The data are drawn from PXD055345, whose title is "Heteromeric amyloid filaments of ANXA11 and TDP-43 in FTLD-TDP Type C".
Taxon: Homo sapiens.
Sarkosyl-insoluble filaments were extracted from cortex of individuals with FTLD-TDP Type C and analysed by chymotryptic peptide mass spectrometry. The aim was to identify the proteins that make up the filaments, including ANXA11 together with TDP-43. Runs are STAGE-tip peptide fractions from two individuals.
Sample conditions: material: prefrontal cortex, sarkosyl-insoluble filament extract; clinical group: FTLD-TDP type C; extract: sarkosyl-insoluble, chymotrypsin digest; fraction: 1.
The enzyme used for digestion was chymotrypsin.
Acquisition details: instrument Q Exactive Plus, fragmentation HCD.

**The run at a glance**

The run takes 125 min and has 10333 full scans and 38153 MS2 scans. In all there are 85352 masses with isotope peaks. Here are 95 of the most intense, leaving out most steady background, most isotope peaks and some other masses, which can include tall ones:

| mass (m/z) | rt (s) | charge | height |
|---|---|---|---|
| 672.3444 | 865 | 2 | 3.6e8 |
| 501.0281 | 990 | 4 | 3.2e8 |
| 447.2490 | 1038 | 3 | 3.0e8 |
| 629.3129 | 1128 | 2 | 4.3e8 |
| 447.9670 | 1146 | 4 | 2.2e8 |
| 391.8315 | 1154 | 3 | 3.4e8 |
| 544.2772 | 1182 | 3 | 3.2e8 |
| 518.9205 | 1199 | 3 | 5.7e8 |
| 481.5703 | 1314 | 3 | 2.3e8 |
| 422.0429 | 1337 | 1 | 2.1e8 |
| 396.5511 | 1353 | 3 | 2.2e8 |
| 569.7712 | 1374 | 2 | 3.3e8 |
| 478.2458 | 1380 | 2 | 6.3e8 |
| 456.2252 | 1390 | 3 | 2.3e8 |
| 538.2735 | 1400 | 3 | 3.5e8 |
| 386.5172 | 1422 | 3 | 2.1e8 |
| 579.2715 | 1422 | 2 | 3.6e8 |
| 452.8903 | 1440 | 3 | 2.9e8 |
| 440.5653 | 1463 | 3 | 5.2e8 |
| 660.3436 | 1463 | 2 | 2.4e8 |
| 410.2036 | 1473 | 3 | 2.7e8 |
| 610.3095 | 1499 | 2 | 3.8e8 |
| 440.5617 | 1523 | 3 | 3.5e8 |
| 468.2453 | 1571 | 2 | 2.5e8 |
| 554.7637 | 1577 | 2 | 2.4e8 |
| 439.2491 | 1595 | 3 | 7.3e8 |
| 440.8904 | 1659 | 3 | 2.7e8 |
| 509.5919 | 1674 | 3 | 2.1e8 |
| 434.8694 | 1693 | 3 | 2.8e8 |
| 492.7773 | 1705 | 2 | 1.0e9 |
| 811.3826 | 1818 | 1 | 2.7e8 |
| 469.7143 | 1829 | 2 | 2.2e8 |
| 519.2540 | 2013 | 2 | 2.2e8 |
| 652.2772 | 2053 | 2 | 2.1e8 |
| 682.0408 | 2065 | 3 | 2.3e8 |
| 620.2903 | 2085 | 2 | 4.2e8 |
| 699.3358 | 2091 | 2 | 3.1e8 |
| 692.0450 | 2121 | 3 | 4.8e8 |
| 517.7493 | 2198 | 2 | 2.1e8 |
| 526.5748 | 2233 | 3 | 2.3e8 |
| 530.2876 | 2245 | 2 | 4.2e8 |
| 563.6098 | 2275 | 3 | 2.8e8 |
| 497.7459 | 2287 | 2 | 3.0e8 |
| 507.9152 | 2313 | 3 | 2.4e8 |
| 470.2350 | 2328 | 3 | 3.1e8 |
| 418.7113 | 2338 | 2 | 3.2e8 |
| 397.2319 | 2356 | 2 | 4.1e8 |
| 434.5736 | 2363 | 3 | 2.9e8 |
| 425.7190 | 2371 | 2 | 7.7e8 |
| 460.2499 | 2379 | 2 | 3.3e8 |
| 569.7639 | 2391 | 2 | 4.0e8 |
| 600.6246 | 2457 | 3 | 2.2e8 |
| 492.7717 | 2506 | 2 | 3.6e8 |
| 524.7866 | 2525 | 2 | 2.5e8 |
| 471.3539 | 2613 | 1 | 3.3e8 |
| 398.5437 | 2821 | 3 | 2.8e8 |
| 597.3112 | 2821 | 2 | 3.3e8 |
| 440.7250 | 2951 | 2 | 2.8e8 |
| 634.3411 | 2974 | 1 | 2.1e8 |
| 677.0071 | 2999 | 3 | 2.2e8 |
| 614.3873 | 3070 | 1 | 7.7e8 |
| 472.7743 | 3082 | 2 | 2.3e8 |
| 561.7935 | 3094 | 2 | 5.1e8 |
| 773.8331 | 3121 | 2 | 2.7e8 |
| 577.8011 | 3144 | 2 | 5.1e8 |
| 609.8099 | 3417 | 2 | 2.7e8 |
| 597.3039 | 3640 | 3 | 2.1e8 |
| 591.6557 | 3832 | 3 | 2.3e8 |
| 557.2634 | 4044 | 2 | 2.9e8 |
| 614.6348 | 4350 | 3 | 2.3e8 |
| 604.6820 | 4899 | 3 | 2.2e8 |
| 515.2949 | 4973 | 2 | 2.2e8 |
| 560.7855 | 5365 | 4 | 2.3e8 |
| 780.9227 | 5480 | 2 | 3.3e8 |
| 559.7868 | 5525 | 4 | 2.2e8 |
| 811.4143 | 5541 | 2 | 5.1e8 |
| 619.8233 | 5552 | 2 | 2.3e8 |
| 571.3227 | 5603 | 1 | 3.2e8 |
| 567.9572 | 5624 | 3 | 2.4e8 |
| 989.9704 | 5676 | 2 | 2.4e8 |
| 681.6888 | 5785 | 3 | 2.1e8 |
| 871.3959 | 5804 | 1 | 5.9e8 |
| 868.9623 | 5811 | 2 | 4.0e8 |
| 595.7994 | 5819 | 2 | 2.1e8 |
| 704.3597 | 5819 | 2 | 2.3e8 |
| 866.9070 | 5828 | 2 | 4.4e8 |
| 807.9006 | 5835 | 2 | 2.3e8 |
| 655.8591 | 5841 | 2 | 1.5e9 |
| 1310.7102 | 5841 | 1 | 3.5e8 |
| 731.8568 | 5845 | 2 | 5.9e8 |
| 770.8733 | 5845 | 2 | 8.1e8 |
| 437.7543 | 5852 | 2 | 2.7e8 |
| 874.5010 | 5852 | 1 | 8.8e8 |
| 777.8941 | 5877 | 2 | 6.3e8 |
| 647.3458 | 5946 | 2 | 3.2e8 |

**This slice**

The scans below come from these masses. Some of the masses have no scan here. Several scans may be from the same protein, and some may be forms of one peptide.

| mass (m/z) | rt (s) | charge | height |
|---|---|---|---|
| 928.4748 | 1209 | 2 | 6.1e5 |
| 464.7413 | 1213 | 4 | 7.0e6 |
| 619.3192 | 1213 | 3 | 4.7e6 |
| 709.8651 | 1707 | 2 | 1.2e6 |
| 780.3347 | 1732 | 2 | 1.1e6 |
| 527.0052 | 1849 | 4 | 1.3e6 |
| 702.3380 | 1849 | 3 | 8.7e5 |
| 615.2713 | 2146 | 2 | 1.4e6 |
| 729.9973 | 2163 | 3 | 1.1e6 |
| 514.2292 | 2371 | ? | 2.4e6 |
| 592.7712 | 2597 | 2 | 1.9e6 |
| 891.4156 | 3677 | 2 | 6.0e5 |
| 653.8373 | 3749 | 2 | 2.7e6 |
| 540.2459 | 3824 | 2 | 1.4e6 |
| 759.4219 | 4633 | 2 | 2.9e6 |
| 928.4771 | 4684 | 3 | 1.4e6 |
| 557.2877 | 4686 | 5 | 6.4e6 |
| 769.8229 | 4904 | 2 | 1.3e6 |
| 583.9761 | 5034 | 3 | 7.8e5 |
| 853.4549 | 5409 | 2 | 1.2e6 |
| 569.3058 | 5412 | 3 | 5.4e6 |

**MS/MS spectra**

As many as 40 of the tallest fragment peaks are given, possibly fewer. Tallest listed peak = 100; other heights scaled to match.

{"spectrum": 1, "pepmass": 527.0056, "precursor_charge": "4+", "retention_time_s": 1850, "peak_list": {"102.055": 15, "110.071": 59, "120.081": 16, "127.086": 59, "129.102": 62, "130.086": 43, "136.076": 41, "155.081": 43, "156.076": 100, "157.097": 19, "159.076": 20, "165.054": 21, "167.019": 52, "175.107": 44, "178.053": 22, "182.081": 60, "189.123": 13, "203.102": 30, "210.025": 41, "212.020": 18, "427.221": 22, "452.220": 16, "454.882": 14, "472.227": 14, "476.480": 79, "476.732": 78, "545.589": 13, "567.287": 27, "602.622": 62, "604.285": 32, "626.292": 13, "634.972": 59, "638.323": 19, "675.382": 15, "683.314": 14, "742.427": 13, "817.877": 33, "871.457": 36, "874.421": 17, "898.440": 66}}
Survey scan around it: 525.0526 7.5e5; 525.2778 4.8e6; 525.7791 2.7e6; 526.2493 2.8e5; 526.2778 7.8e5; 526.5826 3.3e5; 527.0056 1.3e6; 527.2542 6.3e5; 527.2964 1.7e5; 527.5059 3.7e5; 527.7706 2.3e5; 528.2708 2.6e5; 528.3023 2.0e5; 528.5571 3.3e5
Interpreted peaks:
* 156.076 = y1
* 602.622 = y16+++
* 634.972 = y17+++
* 476.480 = y17++++
* 203.102 = b2
* 452.220 = y4-H2O
* 175.107 = a2
* 110.071 = imm(H)
* 476.732 = y17++++ 13C
Best hit: TTPPQDSSQRLTHDASNIH
Match confidence: 55%

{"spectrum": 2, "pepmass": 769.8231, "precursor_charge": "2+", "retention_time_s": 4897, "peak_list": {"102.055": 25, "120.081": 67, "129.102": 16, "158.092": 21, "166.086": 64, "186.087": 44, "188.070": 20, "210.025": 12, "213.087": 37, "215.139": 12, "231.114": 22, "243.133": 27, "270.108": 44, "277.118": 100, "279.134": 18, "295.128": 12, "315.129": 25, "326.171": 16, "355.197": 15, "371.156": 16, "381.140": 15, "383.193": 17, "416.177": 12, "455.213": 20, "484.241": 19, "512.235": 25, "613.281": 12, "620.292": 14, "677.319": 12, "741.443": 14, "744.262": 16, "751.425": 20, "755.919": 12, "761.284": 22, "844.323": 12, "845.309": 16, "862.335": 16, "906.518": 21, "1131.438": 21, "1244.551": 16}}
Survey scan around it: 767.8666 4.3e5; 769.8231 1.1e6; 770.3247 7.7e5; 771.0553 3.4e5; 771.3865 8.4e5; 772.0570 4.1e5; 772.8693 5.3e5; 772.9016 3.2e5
Interpreted peaks:
* 166.086 = y1
* 295.128 = y2
* 620.292 = y5
* 677.319 = y6
* 186.087 = b2
* 315.129 = b3
* 416.177 = b4
* 761.284 = b7
* 862.335 = b8
* 1131.438 = b11
* 277.118 = y2-H2O
* 744.262 = b7-NH3
* 844.323 = b8-H2O
* 845.309 = b8-NH3
* 158.092 = a2
* 213.087 = internal PD
* 215.139 = internal LE-CO
* 243.133 = internal LE
* 270.108 = internal GPD
* 326.171 = internal PDL
* 371.156 = internal TGPD
* 383.193 = internal GPDL
* 455.213 = internal PDLE
* 102.055 = imm(E)
* 120.081 = imm(F)
Best hit: NAETC[+57.0215]NATGPDLEF
Match confidence: 99%

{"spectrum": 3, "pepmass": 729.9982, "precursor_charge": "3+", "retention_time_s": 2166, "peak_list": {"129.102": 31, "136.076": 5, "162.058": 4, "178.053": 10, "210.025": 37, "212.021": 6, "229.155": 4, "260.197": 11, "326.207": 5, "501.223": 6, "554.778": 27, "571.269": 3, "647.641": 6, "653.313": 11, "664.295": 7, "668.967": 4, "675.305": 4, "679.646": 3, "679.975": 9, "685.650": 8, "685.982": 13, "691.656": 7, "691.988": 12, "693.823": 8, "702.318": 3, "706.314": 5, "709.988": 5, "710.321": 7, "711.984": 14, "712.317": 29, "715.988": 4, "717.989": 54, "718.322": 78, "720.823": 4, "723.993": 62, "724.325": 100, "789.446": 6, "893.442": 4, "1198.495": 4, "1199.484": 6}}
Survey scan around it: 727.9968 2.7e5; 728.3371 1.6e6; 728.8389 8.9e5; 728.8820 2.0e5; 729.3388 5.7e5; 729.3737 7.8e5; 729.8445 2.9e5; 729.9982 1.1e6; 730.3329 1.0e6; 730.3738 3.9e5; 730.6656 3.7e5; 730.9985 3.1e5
Interpreted peaks:
* 554.778 = y11++
* 693.823 = y13++
* 653.313 = y18+++
* 691.656 = y19+++
* 723.993 = prec-H2O+++
* 724.325 = prec-NH3+++
* 136.076 = imm(Y)
* 691.988 = y19+++ 13C
Best hit: DDRGRSDYDGIGSRGDRSGF
Match confidence: 60%

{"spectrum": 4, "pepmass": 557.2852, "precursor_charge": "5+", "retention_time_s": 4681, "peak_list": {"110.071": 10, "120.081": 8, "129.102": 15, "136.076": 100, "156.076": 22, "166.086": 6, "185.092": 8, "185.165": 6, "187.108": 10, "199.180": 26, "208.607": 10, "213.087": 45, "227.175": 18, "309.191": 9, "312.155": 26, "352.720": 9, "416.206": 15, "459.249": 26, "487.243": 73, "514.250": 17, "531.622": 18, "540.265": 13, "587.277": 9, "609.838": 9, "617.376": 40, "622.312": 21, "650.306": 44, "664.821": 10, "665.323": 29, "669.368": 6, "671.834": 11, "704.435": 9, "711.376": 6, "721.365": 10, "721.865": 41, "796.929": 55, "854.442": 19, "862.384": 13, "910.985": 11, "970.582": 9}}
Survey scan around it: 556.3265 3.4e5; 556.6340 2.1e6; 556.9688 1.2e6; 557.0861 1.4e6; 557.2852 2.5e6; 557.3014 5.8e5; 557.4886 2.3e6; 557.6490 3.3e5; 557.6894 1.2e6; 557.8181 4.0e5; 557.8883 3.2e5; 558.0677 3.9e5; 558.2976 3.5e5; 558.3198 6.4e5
Interpreted peaks:
* 166.086 = y1
* 617.376 = y5
* 309.191 = y5++
* 970.582 = y8
* 669.368 = y11++
* 796.929 = y14++
* 531.622 = y14+++
* 854.442 = y15++
* 910.985 = y16++
* 711.376 = y19+++
* 416.206 = b3
* 208.607 = b3++
* 487.243 = b4
* 650.306 = b5
* 862.384 = b7
* 120.081 = b2-NH3++
* 459.249 = a4
* 622.312 = a5
* 185.092 = internal PS
* 213.087 = internal PD
* 312.155 = internal PDV
* 540.265 = internal PDVID
* 110.071 = imm(H)
* 136.076 = imm(Y)
Best hit: RVC[+57.0215]AYPDVIDPSAHETPKQPVVRF picked at isotope +1
Match confidence: 90%

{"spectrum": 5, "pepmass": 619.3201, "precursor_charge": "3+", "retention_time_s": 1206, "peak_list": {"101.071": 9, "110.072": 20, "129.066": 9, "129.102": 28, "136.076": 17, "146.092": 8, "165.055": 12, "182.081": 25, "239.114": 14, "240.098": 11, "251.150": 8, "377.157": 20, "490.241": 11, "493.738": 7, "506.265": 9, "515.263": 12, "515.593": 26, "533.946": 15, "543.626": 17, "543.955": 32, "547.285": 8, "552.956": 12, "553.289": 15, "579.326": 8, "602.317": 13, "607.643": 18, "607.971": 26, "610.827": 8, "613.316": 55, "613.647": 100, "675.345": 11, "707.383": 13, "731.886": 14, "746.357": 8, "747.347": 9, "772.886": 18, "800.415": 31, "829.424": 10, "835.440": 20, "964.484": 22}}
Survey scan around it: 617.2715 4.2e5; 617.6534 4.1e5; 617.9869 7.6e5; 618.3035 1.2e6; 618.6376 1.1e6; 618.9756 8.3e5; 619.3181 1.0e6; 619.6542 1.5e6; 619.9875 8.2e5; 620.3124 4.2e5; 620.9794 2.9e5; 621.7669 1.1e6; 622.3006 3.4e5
Interpreted peaks:
* 182.081 = y1
* 579.326 = y4
* 707.383 = y5
* 835.440 = y6
* 964.484 = y7
* 610.827 = y9++
* 675.345 = y10++
* 731.886 = y11++
* 800.415 = y12++
* 533.946 = y12+++
* 239.114 = b2-H2O
* 240.098 = b2-NH3
* 377.157 = b3-NH3
* 490.241 = b4-NH3
* 746.357 = b6-H2O
* 747.347 = b6-NH3
* 772.886 = b12-NH3++
* 829.424 = b13-NH3++
* 101.071 = a1
* 613.316 = prec-H2O+++
* 613.647 = prec-NH3+++
* 251.150 = internal HL
* 110.072 = imm(H)
* 136.076 = imm(Y)
Best hit: QQHLEQKEQQRQIY
Match confidence: 99%

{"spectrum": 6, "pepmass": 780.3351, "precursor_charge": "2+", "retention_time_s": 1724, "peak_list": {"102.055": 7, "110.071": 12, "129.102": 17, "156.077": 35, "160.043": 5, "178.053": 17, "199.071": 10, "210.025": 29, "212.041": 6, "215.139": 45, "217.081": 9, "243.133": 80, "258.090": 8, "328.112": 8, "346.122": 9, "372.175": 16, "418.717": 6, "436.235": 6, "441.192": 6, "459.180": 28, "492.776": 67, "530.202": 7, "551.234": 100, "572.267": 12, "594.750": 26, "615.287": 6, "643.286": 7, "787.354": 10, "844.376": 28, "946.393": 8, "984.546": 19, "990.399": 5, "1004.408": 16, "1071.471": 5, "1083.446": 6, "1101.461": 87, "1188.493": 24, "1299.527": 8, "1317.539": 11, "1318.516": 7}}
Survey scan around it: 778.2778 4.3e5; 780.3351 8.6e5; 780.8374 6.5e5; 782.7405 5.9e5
Interpreted peaks:
* 156.077 = y1
* 459.180 = y4
* 572.267 = y5
* 787.354 = y7
* 844.376 = y8
* 1004.408 = y9
* 1101.461 = y10
* 551.234 = y10++
* 1188.493 = y11
* 594.750 = y11++
* 1317.539 = y12
* 243.133 = b2
* 372.175 = b3
* 1083.446 = y10-H2O
* 1299.527 = y12-H2O
* 441.192 = b4-H2O
* 215.139 = a2
* 199.071 = internal ES-H2O
* 217.081 = internal ES
* 258.090 = internal PC[+57.0215]
* 328.112 = internal EES-H2O
* 346.122 = internal EES
* 530.202 = internal PC[+57.0215]GSQ
* 643.286 = internal PC[+57.0215]GSQI
* 102.055 = imm(E)
* 110.071 = imm(H)
Best hit: LEESPC[+57.0215]GSQISSEH
Match confidence: 99%

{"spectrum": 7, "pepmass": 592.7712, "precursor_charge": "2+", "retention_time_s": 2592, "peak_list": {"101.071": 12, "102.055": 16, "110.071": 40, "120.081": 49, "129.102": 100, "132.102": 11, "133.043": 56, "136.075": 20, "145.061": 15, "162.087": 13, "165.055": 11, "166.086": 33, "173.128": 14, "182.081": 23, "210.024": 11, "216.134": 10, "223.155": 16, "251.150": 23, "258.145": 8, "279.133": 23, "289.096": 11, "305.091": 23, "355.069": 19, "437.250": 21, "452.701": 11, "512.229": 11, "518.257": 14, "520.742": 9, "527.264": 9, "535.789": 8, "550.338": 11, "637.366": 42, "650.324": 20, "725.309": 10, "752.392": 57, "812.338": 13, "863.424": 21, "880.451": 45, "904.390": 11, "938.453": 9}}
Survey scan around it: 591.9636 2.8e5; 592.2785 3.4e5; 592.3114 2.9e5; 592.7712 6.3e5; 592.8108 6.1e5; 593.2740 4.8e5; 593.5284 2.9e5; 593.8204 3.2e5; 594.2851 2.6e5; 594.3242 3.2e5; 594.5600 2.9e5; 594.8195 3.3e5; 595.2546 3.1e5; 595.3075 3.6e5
Interpreted peaks:
* 182.081 = y1
* 437.250 = y3
* 550.338 = y4
* 637.366 = y5
* 752.392 = y6
* 880.451 = y7
* 520.742 = y8++
* 145.061 = b2
* 305.091 = b3
* 904.390 = b8
* 452.701 = b8++
* 863.424 = y7-NH3
* 512.229 = y8-NH3++
* 101.071 = imm(Q)
* 133.043 = imm(C(cam))
* 136.075 = imm(Y)
Best hit: SGC[+57.0215]QDSLRVY
Match confidence: 99%

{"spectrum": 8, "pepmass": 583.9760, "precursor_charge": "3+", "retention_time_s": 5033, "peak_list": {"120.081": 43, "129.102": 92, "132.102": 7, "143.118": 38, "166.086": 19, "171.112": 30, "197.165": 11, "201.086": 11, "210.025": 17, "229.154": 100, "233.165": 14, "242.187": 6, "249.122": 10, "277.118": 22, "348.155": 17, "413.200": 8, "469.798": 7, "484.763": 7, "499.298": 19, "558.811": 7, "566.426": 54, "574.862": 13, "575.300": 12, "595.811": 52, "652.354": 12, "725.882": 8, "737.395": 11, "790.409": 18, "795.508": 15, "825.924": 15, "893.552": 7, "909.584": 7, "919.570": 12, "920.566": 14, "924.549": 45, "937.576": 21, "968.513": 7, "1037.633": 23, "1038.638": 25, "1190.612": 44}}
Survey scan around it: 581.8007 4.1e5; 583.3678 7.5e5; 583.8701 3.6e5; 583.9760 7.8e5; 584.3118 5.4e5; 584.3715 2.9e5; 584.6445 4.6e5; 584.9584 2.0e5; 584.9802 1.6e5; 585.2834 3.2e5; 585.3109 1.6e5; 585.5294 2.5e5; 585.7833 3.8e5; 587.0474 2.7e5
Interpreted peaks:
* 166.086 = y1
* 1190.612 = y11
* 595.811 = y11++
* 652.354 = y12++
* 725.882 = y13++
* 790.409 = y14++
* 825.924 = y15++
* 171.112 = b2
* 143.118 = a2
* 348.155 = internal AEF
* 120.081 = imm(F)
Best hit: VAEFIPADRKLSEAGF
Match confidence: 90%

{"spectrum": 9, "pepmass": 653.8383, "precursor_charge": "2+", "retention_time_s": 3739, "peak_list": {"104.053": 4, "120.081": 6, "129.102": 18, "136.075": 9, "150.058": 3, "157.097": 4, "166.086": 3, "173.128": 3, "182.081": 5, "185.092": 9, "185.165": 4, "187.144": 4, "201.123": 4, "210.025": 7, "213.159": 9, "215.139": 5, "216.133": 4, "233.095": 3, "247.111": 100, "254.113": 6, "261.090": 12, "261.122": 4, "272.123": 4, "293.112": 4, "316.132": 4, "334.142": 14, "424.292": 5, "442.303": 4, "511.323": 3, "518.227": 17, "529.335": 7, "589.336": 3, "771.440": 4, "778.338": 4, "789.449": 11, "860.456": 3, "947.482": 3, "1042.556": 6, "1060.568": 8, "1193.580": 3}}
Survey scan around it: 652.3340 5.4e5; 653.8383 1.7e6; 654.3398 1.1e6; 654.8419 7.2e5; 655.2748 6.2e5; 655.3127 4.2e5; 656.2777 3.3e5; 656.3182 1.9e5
Interpreted peaks:
* 150.058 = y1
* 247.111 = y2
* 334.142 = y3
* 518.227 = y5
* 778.338 = y7
* 1193.580 = y11
* 201.123 = b2
* 442.303 = b4
* 529.335 = b5
* 789.449 = b7
* 1060.568 = b10
* 316.132 = y3-H2O
* 424.292 = b4-H2O
* 511.323 = b5-H2O
* 771.440 = b7-H2O
* 1042.556 = b10-H2O
* 173.128 = a2
* 157.097 = internal SP-CO
* 185.092 = internal SP
* 216.133 = internal SK
* 254.113 = internal PSS-H2O
* 261.122 = internal PY
* 272.123 = internal PSS
* 104.053 = imm(M)
* 136.075 = imm(Y)
Best hit: ISKLSPYPSSPM
Match confidence: 99%

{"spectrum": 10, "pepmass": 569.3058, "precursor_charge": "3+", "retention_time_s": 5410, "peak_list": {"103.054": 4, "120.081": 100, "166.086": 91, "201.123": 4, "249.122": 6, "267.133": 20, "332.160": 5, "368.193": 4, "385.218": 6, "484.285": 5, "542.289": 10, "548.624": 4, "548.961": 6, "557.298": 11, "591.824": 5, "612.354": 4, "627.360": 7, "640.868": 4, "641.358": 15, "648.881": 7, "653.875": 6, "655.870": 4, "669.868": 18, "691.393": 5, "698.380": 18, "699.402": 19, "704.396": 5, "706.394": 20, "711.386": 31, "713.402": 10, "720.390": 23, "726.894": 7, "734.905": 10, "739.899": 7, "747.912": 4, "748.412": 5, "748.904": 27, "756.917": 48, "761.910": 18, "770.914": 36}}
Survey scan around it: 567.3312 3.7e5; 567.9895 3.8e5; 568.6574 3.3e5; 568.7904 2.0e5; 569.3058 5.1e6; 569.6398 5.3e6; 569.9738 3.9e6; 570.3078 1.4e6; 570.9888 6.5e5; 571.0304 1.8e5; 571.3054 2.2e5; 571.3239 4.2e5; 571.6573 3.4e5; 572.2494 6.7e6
Interpreted peaks:
* 166.086 = y1
* 267.133 = y2
* 385.218 = b3
* 484.285 = b4
* 542.289 = b9++
* 591.824 = b10++
* 641.358 = b11++
* 669.868 = b12++
* 720.390 = b13++
* 770.914 = b14++
* 249.122 = y2-H2O
* 368.193 = b3-NH3
* 711.386 = b13-H2O++
* 761.910 = b14-H2O++
* 201.123 = a2
* 120.081 = imm(F)
Best hit: DLRVPSC[+57.0215]VRVVGTTF
Match confidence: 99%

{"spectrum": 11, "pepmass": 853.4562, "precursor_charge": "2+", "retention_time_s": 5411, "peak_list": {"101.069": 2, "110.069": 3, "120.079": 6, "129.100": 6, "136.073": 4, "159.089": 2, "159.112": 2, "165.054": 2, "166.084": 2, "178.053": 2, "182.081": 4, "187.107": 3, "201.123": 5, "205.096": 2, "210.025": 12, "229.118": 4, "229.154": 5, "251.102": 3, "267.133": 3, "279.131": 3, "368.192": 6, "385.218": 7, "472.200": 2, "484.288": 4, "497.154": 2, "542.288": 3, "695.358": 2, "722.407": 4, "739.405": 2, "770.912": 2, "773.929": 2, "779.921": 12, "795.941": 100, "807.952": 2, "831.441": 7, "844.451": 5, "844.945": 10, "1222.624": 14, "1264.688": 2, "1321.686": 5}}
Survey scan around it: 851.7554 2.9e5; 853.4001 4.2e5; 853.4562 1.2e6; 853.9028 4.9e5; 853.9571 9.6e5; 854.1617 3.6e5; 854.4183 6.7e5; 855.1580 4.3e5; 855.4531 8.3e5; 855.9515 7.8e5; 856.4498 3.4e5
The same neutral mass as scan 10, at another charge and at about the same time. Recurring here: scan 10's b3, b4, b9++, b14++, y1 and y2.
Interpreted peaks:
* 166.084 = y1
* 267.133 = y2
* 1222.624 = y11
* 1321.686 = y12
* 739.405 = y13++
* 795.941 = y14++
* 229.118 = b2
* 385.218 = b3
* 484.288 = b4
* 542.288 = b9++
* 770.912 = b14++
* 368.192 = b3-NH3
* 1264.688 = b11-NH3
* 201.123 = a2
* 844.451 = prec-H2O++
* 844.945 = prec-NH3++
* 120.079 = imm(F)
Best hit: DLRVPSC[+57.0215]VRVVGTTF
Match confidence: 99%

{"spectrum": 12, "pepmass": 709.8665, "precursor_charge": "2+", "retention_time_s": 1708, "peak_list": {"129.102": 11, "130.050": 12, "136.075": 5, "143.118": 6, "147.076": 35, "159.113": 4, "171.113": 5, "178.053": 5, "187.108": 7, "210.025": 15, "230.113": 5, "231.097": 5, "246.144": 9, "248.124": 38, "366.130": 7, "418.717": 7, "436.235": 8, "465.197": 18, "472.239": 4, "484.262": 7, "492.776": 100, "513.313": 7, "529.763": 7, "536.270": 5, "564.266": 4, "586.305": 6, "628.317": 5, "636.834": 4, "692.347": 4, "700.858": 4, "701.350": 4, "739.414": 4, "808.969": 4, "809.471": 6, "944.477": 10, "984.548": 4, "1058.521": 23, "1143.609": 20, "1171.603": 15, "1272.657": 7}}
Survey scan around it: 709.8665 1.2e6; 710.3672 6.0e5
Interpreted peaks:
* 147.076 = y1
* 248.124 = y2
* 171.113 = b2
* 944.477 = b10
* 1058.521 = b11
* 529.763 = b11++
* 1171.603 = b12
* 586.305 = b12++
* 1272.657 = b13
* 636.834 = b13++
* 130.050 = y1-NH3
* 230.113 = y2-H2O
* 231.097 = y2-NH3
* 628.317 = b13-NH3++
* 143.118 = a2
* 1143.609 = a12
* 700.858 = prec-H2O++
* 701.350 = prec-NH3++
Best hit: AVGRVGSTSENITQ
Match confidence: 90%

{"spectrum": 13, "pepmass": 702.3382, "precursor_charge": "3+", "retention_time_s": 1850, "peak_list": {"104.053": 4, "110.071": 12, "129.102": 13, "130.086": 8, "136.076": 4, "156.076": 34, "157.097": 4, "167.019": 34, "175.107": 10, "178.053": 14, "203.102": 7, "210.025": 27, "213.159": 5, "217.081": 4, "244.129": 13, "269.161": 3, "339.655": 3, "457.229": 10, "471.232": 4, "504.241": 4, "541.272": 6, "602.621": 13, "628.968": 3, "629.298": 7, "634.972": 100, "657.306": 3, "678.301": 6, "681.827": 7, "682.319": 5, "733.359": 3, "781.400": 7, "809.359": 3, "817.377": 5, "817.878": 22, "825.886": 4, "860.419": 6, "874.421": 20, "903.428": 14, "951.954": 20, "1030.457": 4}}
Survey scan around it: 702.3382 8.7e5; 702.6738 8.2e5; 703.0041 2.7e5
Interpreted peaks:
* 156.076 = y1
* 269.161 = y2
* 541.272 = y5
* 733.359 = y13++
* 903.428 = y16++
* 602.621 = y16+++
* 951.954 = y17++
* 634.972 = y17+++
* 203.102 = b2
* 175.107 = a2
* 110.071 = imm(H)
Best hit: TTPPQDSSQRLTHDASNIH
Match confidence: 90%

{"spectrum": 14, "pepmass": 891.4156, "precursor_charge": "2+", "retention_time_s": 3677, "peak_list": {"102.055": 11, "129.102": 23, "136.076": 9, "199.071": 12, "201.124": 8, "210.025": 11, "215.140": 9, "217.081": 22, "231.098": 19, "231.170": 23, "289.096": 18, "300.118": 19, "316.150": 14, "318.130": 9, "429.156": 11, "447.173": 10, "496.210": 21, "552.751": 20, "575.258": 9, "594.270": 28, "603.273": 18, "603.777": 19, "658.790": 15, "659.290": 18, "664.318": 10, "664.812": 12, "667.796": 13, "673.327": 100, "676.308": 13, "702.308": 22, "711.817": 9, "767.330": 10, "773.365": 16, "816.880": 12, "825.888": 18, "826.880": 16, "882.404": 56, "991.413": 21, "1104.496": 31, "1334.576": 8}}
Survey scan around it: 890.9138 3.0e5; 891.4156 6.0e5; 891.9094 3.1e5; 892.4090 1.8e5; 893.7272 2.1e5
Interpreted peaks:
* 231.170 = y2
* 289.096 = b2
* 575.258 = b5
* 676.308 = b6
* 991.413 = b9
* 496.210 = b9++
* 1104.496 = b10
* 552.751 = b10++
* 603.273 = b11++
* 1334.576 = b12
* 667.796 = b12++
* 594.270 = b11-H2O++
* 658.790 = b12-H2O++
* 702.308 = b13-H2O++
* 882.404 = prec-NH3++
* 199.071 = internal ES-H2O
* 215.140 = internal IT
* 217.081 = internal ES
* 231.098 = internal TE
* 300.118 = internal TES-H2O
* 316.150 = internal SEV
* 318.130 = internal TES
* 447.173 = internal TESE
* 102.055 = imm(E)
* 603.777 = b11++ 13C
* 659.290 = b12-H2O++ 13C
Best hit: C[+57.0215]QSKATGEEITESEVL picked at isotope +1
Match confidence: 99%

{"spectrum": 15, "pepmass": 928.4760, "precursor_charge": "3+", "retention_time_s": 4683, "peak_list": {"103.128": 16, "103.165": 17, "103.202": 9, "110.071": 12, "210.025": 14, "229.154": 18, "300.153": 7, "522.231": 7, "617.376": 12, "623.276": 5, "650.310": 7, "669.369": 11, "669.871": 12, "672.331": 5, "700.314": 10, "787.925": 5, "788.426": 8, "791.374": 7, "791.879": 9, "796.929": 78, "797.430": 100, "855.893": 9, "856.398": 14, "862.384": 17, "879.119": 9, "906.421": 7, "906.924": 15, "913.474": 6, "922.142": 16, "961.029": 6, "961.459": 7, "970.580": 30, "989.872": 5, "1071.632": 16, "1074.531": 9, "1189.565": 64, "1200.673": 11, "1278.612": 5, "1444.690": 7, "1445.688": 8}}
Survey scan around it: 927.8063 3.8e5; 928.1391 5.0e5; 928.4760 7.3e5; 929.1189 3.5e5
Interpreted peaks:
* 617.376 = y5
* 970.580 = y8
* 1071.632 = y9
* 1200.673 = y10
* 669.369 = y11++
* 796.929 = y14++
* 650.310 = b5
* 862.384 = b7
* 961.459 = b8
* 1074.531 = b9
* 1189.565 = b10
* 1444.690 = b13
* 791.374 = b14++
* 855.893 = b15++
* 906.421 = b16++
* 787.925 = y14-H2O++
* 788.426 = y14-NH3++
* 922.142 = prec-NH3+++
* 522.231 = internal PSAHE
* 623.276 = internal PSAHET
* 110.071 = imm(H)
* 669.871 = y11++ 13C
* 791.879 = b14++ 13C
* 797.430 = y14++ 13C
* 856.398 = b15++ 13C
* 906.924 = b16++ 13C
* 1445.688 = b13 13C
Best hit: RVC[+57.0215]AYPDVIDPSAHETPKQPVVRF picked at isotope +2
Match confidence: 90%

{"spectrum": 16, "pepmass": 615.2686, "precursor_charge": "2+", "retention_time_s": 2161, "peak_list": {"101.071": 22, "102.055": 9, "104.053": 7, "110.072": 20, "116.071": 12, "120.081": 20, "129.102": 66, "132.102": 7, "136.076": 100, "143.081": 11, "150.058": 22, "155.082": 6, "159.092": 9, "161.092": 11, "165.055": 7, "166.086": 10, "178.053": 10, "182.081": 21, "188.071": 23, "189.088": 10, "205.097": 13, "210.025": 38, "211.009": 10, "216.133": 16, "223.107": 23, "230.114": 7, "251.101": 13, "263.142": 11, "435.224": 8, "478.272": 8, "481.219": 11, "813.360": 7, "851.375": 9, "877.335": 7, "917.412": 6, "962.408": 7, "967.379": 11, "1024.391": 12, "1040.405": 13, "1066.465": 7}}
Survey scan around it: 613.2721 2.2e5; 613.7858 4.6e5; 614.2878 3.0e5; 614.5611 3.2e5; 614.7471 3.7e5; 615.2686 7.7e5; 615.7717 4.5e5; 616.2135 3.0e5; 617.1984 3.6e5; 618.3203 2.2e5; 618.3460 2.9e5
Interpreted peaks:
* 150.058 = y1
* 263.142 = y2
* 478.272 = y4
* 851.375 = y7
* 1066.465 = y9
* 251.101 = b2
* 962.408 = y8-NH3
* 481.219 = y8-H2O++
* 223.107 = a2
* 101.071 = imm(Q)
* 102.055 = imm(E)
* 104.053 = imm(M)
* 136.076 = imm(Y)
Best hit: YSQDEESKIM
Match confidence: 99%

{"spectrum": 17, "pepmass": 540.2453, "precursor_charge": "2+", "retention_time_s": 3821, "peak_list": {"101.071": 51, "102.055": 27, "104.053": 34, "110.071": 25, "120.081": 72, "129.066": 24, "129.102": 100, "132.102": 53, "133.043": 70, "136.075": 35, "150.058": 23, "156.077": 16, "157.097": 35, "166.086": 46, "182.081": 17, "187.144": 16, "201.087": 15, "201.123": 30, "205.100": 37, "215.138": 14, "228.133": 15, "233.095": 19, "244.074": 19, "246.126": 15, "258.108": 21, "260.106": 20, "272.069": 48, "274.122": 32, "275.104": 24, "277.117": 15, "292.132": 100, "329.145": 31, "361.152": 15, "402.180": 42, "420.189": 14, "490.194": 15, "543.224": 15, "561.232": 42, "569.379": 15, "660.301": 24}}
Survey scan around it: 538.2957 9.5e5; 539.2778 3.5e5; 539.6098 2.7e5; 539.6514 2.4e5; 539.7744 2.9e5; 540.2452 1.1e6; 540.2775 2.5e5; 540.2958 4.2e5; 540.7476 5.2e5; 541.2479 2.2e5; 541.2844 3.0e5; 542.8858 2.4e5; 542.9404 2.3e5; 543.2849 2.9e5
Interpreted peaks:
* 132.102 = y1
* 292.132 = y2
* 420.189 = y3
* 233.095 = b2
* 361.152 = b3
* 490.194 = b4
* 561.232 = b5
* 660.301 = b6
* 274.122 = y2-H2O
* 402.180 = y3-H2O
* 543.224 = b5-H2O
* 205.100 = a2
* 329.145 = internal QEA
* 101.071 = imm(Q)
* 102.055 = imm(E)
* 104.053 = imm(M)
* 133.043 = imm(C(cam))
Best hit: TMQEAVQC[+57.0215]L
Match confidence: 99%

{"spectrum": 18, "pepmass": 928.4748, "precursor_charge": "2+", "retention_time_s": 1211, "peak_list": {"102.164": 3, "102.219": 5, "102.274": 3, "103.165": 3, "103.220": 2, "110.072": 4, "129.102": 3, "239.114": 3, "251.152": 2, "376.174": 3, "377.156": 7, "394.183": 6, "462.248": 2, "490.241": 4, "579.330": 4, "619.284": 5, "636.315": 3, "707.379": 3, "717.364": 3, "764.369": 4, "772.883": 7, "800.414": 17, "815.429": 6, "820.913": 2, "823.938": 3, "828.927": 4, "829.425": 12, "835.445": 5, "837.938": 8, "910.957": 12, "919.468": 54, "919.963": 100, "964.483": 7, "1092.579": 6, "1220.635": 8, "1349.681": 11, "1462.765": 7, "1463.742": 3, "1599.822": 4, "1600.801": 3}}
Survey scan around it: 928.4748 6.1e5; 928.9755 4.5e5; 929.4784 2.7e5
The same neutral mass as scan 5, in a different charge state and at about the same time. The peaks in common include scan 5's y4, y5, y6, y7 and y12++.
Interpreted peaks:
* 579.330 = y4
* 707.379 = y5
* 835.445 = y6
* 964.483 = y7
* 1092.579 = y8
* 1220.635 = y9
* 1349.681 = y10
* 1462.765 = y11
* 1599.822 = y12
* 800.414 = y12++
* 394.183 = b3
* 636.315 = b5
* 764.369 = b6
* 717.364 = b11++
* 837.938 = b13++
* 239.114 = b2-H2O
* 376.174 = b3-H2O
* 377.156 = b3-NH3
* 490.241 = b4-NH3
* 619.284 = b5-NH3
* 772.883 = b12-NH3++
* 828.927 = b13-H2O++
* 829.425 = b13-NH3++
* 919.468 = prec-H2O++
* 919.963 = prec-NH3++
* 251.152 = internal HL
* 110.072 = imm(H)
Best hit: QQHLEQKEQQRQIY
Match confidence: 99%

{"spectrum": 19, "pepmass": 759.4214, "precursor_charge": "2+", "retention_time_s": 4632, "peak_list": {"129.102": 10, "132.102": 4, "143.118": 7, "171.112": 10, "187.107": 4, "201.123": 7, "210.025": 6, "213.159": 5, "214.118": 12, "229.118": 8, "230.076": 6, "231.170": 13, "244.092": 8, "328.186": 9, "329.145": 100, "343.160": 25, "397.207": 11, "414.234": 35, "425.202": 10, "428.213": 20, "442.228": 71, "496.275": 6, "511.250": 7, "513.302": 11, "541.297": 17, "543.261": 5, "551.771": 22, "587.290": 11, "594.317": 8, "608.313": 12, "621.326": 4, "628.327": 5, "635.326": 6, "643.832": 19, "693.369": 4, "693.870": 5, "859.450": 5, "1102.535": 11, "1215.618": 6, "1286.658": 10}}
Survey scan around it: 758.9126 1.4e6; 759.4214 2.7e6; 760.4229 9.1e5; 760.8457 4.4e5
Interpreted peaks:
* 132.102 = y1
* 231.170 = y2
* 859.450 = b8
* 1102.535 = b10
* 551.771 = b10++
* 1215.618 = b11
* 608.313 = b11++
* 1286.658 = b12
* 643.832 = b12++
* 693.369 = b13++
* 213.159 = y2-H2O
* 543.261 = b10-NH3++
* 428.213 = internal NEIA
* 693.870 = b13++ 13C
Best hit: KGKESSIENEIAVL picked at isotope +1
Match confidence: 90%

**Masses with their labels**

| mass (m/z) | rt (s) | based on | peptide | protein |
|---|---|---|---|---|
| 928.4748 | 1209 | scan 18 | QQHLEQKEQQRQIY | WDR47 |
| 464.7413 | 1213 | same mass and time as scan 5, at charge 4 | QQHLEQKEQQRQIY | WDR47 |
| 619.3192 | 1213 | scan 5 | QQHLEQKEQQRQIY | WDR47 |
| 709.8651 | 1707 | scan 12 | AVGRVGSTSENITQ | DDX3X (or a close relative) |
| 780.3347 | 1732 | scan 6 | LEESPC[+57.0215]GSQISSEH | WDR47 |
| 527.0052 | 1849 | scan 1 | TTPPQDSSQRLTHDASNIH (uncertain) | WDR47, if the peptide is right |
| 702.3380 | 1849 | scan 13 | TTPPQDSSQRLTHDASNIH | WDR47 |
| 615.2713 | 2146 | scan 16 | YSQDEESKIM | CAMK1D |
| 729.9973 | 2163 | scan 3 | DDRGRSDYDGIGSRGDRSGF (uncertain) | DDX3X, if the peptide is right |
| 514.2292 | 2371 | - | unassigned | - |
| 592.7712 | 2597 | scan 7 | SGC[+57.0215]QDSLRVY | KATNB1 |
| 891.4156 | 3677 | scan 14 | C[+57.0215]QSKATGEEITESEVL picked at isotope +1 | WDR47 |
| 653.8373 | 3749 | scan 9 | ISKLSPYPSSPM | WDR47 |
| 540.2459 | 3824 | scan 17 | TMQEAVQC[+57.0215]L | WDR47 |
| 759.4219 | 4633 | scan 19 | KGKESSIENEIAVL picked at isotope +1 | CAMK1D |
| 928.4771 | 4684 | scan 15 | RVC[+57.0215]AYPDVIDPSAHETPKQPVVRF picked at isotope +2 | WDR47 |
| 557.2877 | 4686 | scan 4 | RVC[+57.0215]AYPDVIDPSAHETPKQPVVRF picked at isotope +1 | WDR47 |
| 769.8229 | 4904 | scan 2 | NAETC[+57.0215]NATGPDLEF | WDR47 |
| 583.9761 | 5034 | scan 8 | VAEFIPADRKLSEAGF | WDR47 |
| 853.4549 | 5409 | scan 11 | DLRVPSC[+57.0215]VRVVGTTF | WDR47 |
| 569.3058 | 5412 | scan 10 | DLRVPSC[+57.0215]VRVVGTTF | WDR47 |

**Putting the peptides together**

- Scans 2, 4, 5, 6, 8, 9, 10, 11, 13, 14, 15, 17 and 18: 10 peptides of WD repeat-containing protein 47 (WDR47, O94967). These scans cover residues 113-121, 172-187, 211-226, 288-299, 437-450, 521-539, 555-568, 631-654, 691-704 and 782-796 of its 919 residues. Scan 1 may belong here too.
- Scans 16 and 19: 2 peptides of Calcium/calmodulin-dependent protein kinase type 1D (CAMK1D, Q8IU85). These scans cover residues 60-73 and 153-162 of its 385 residues.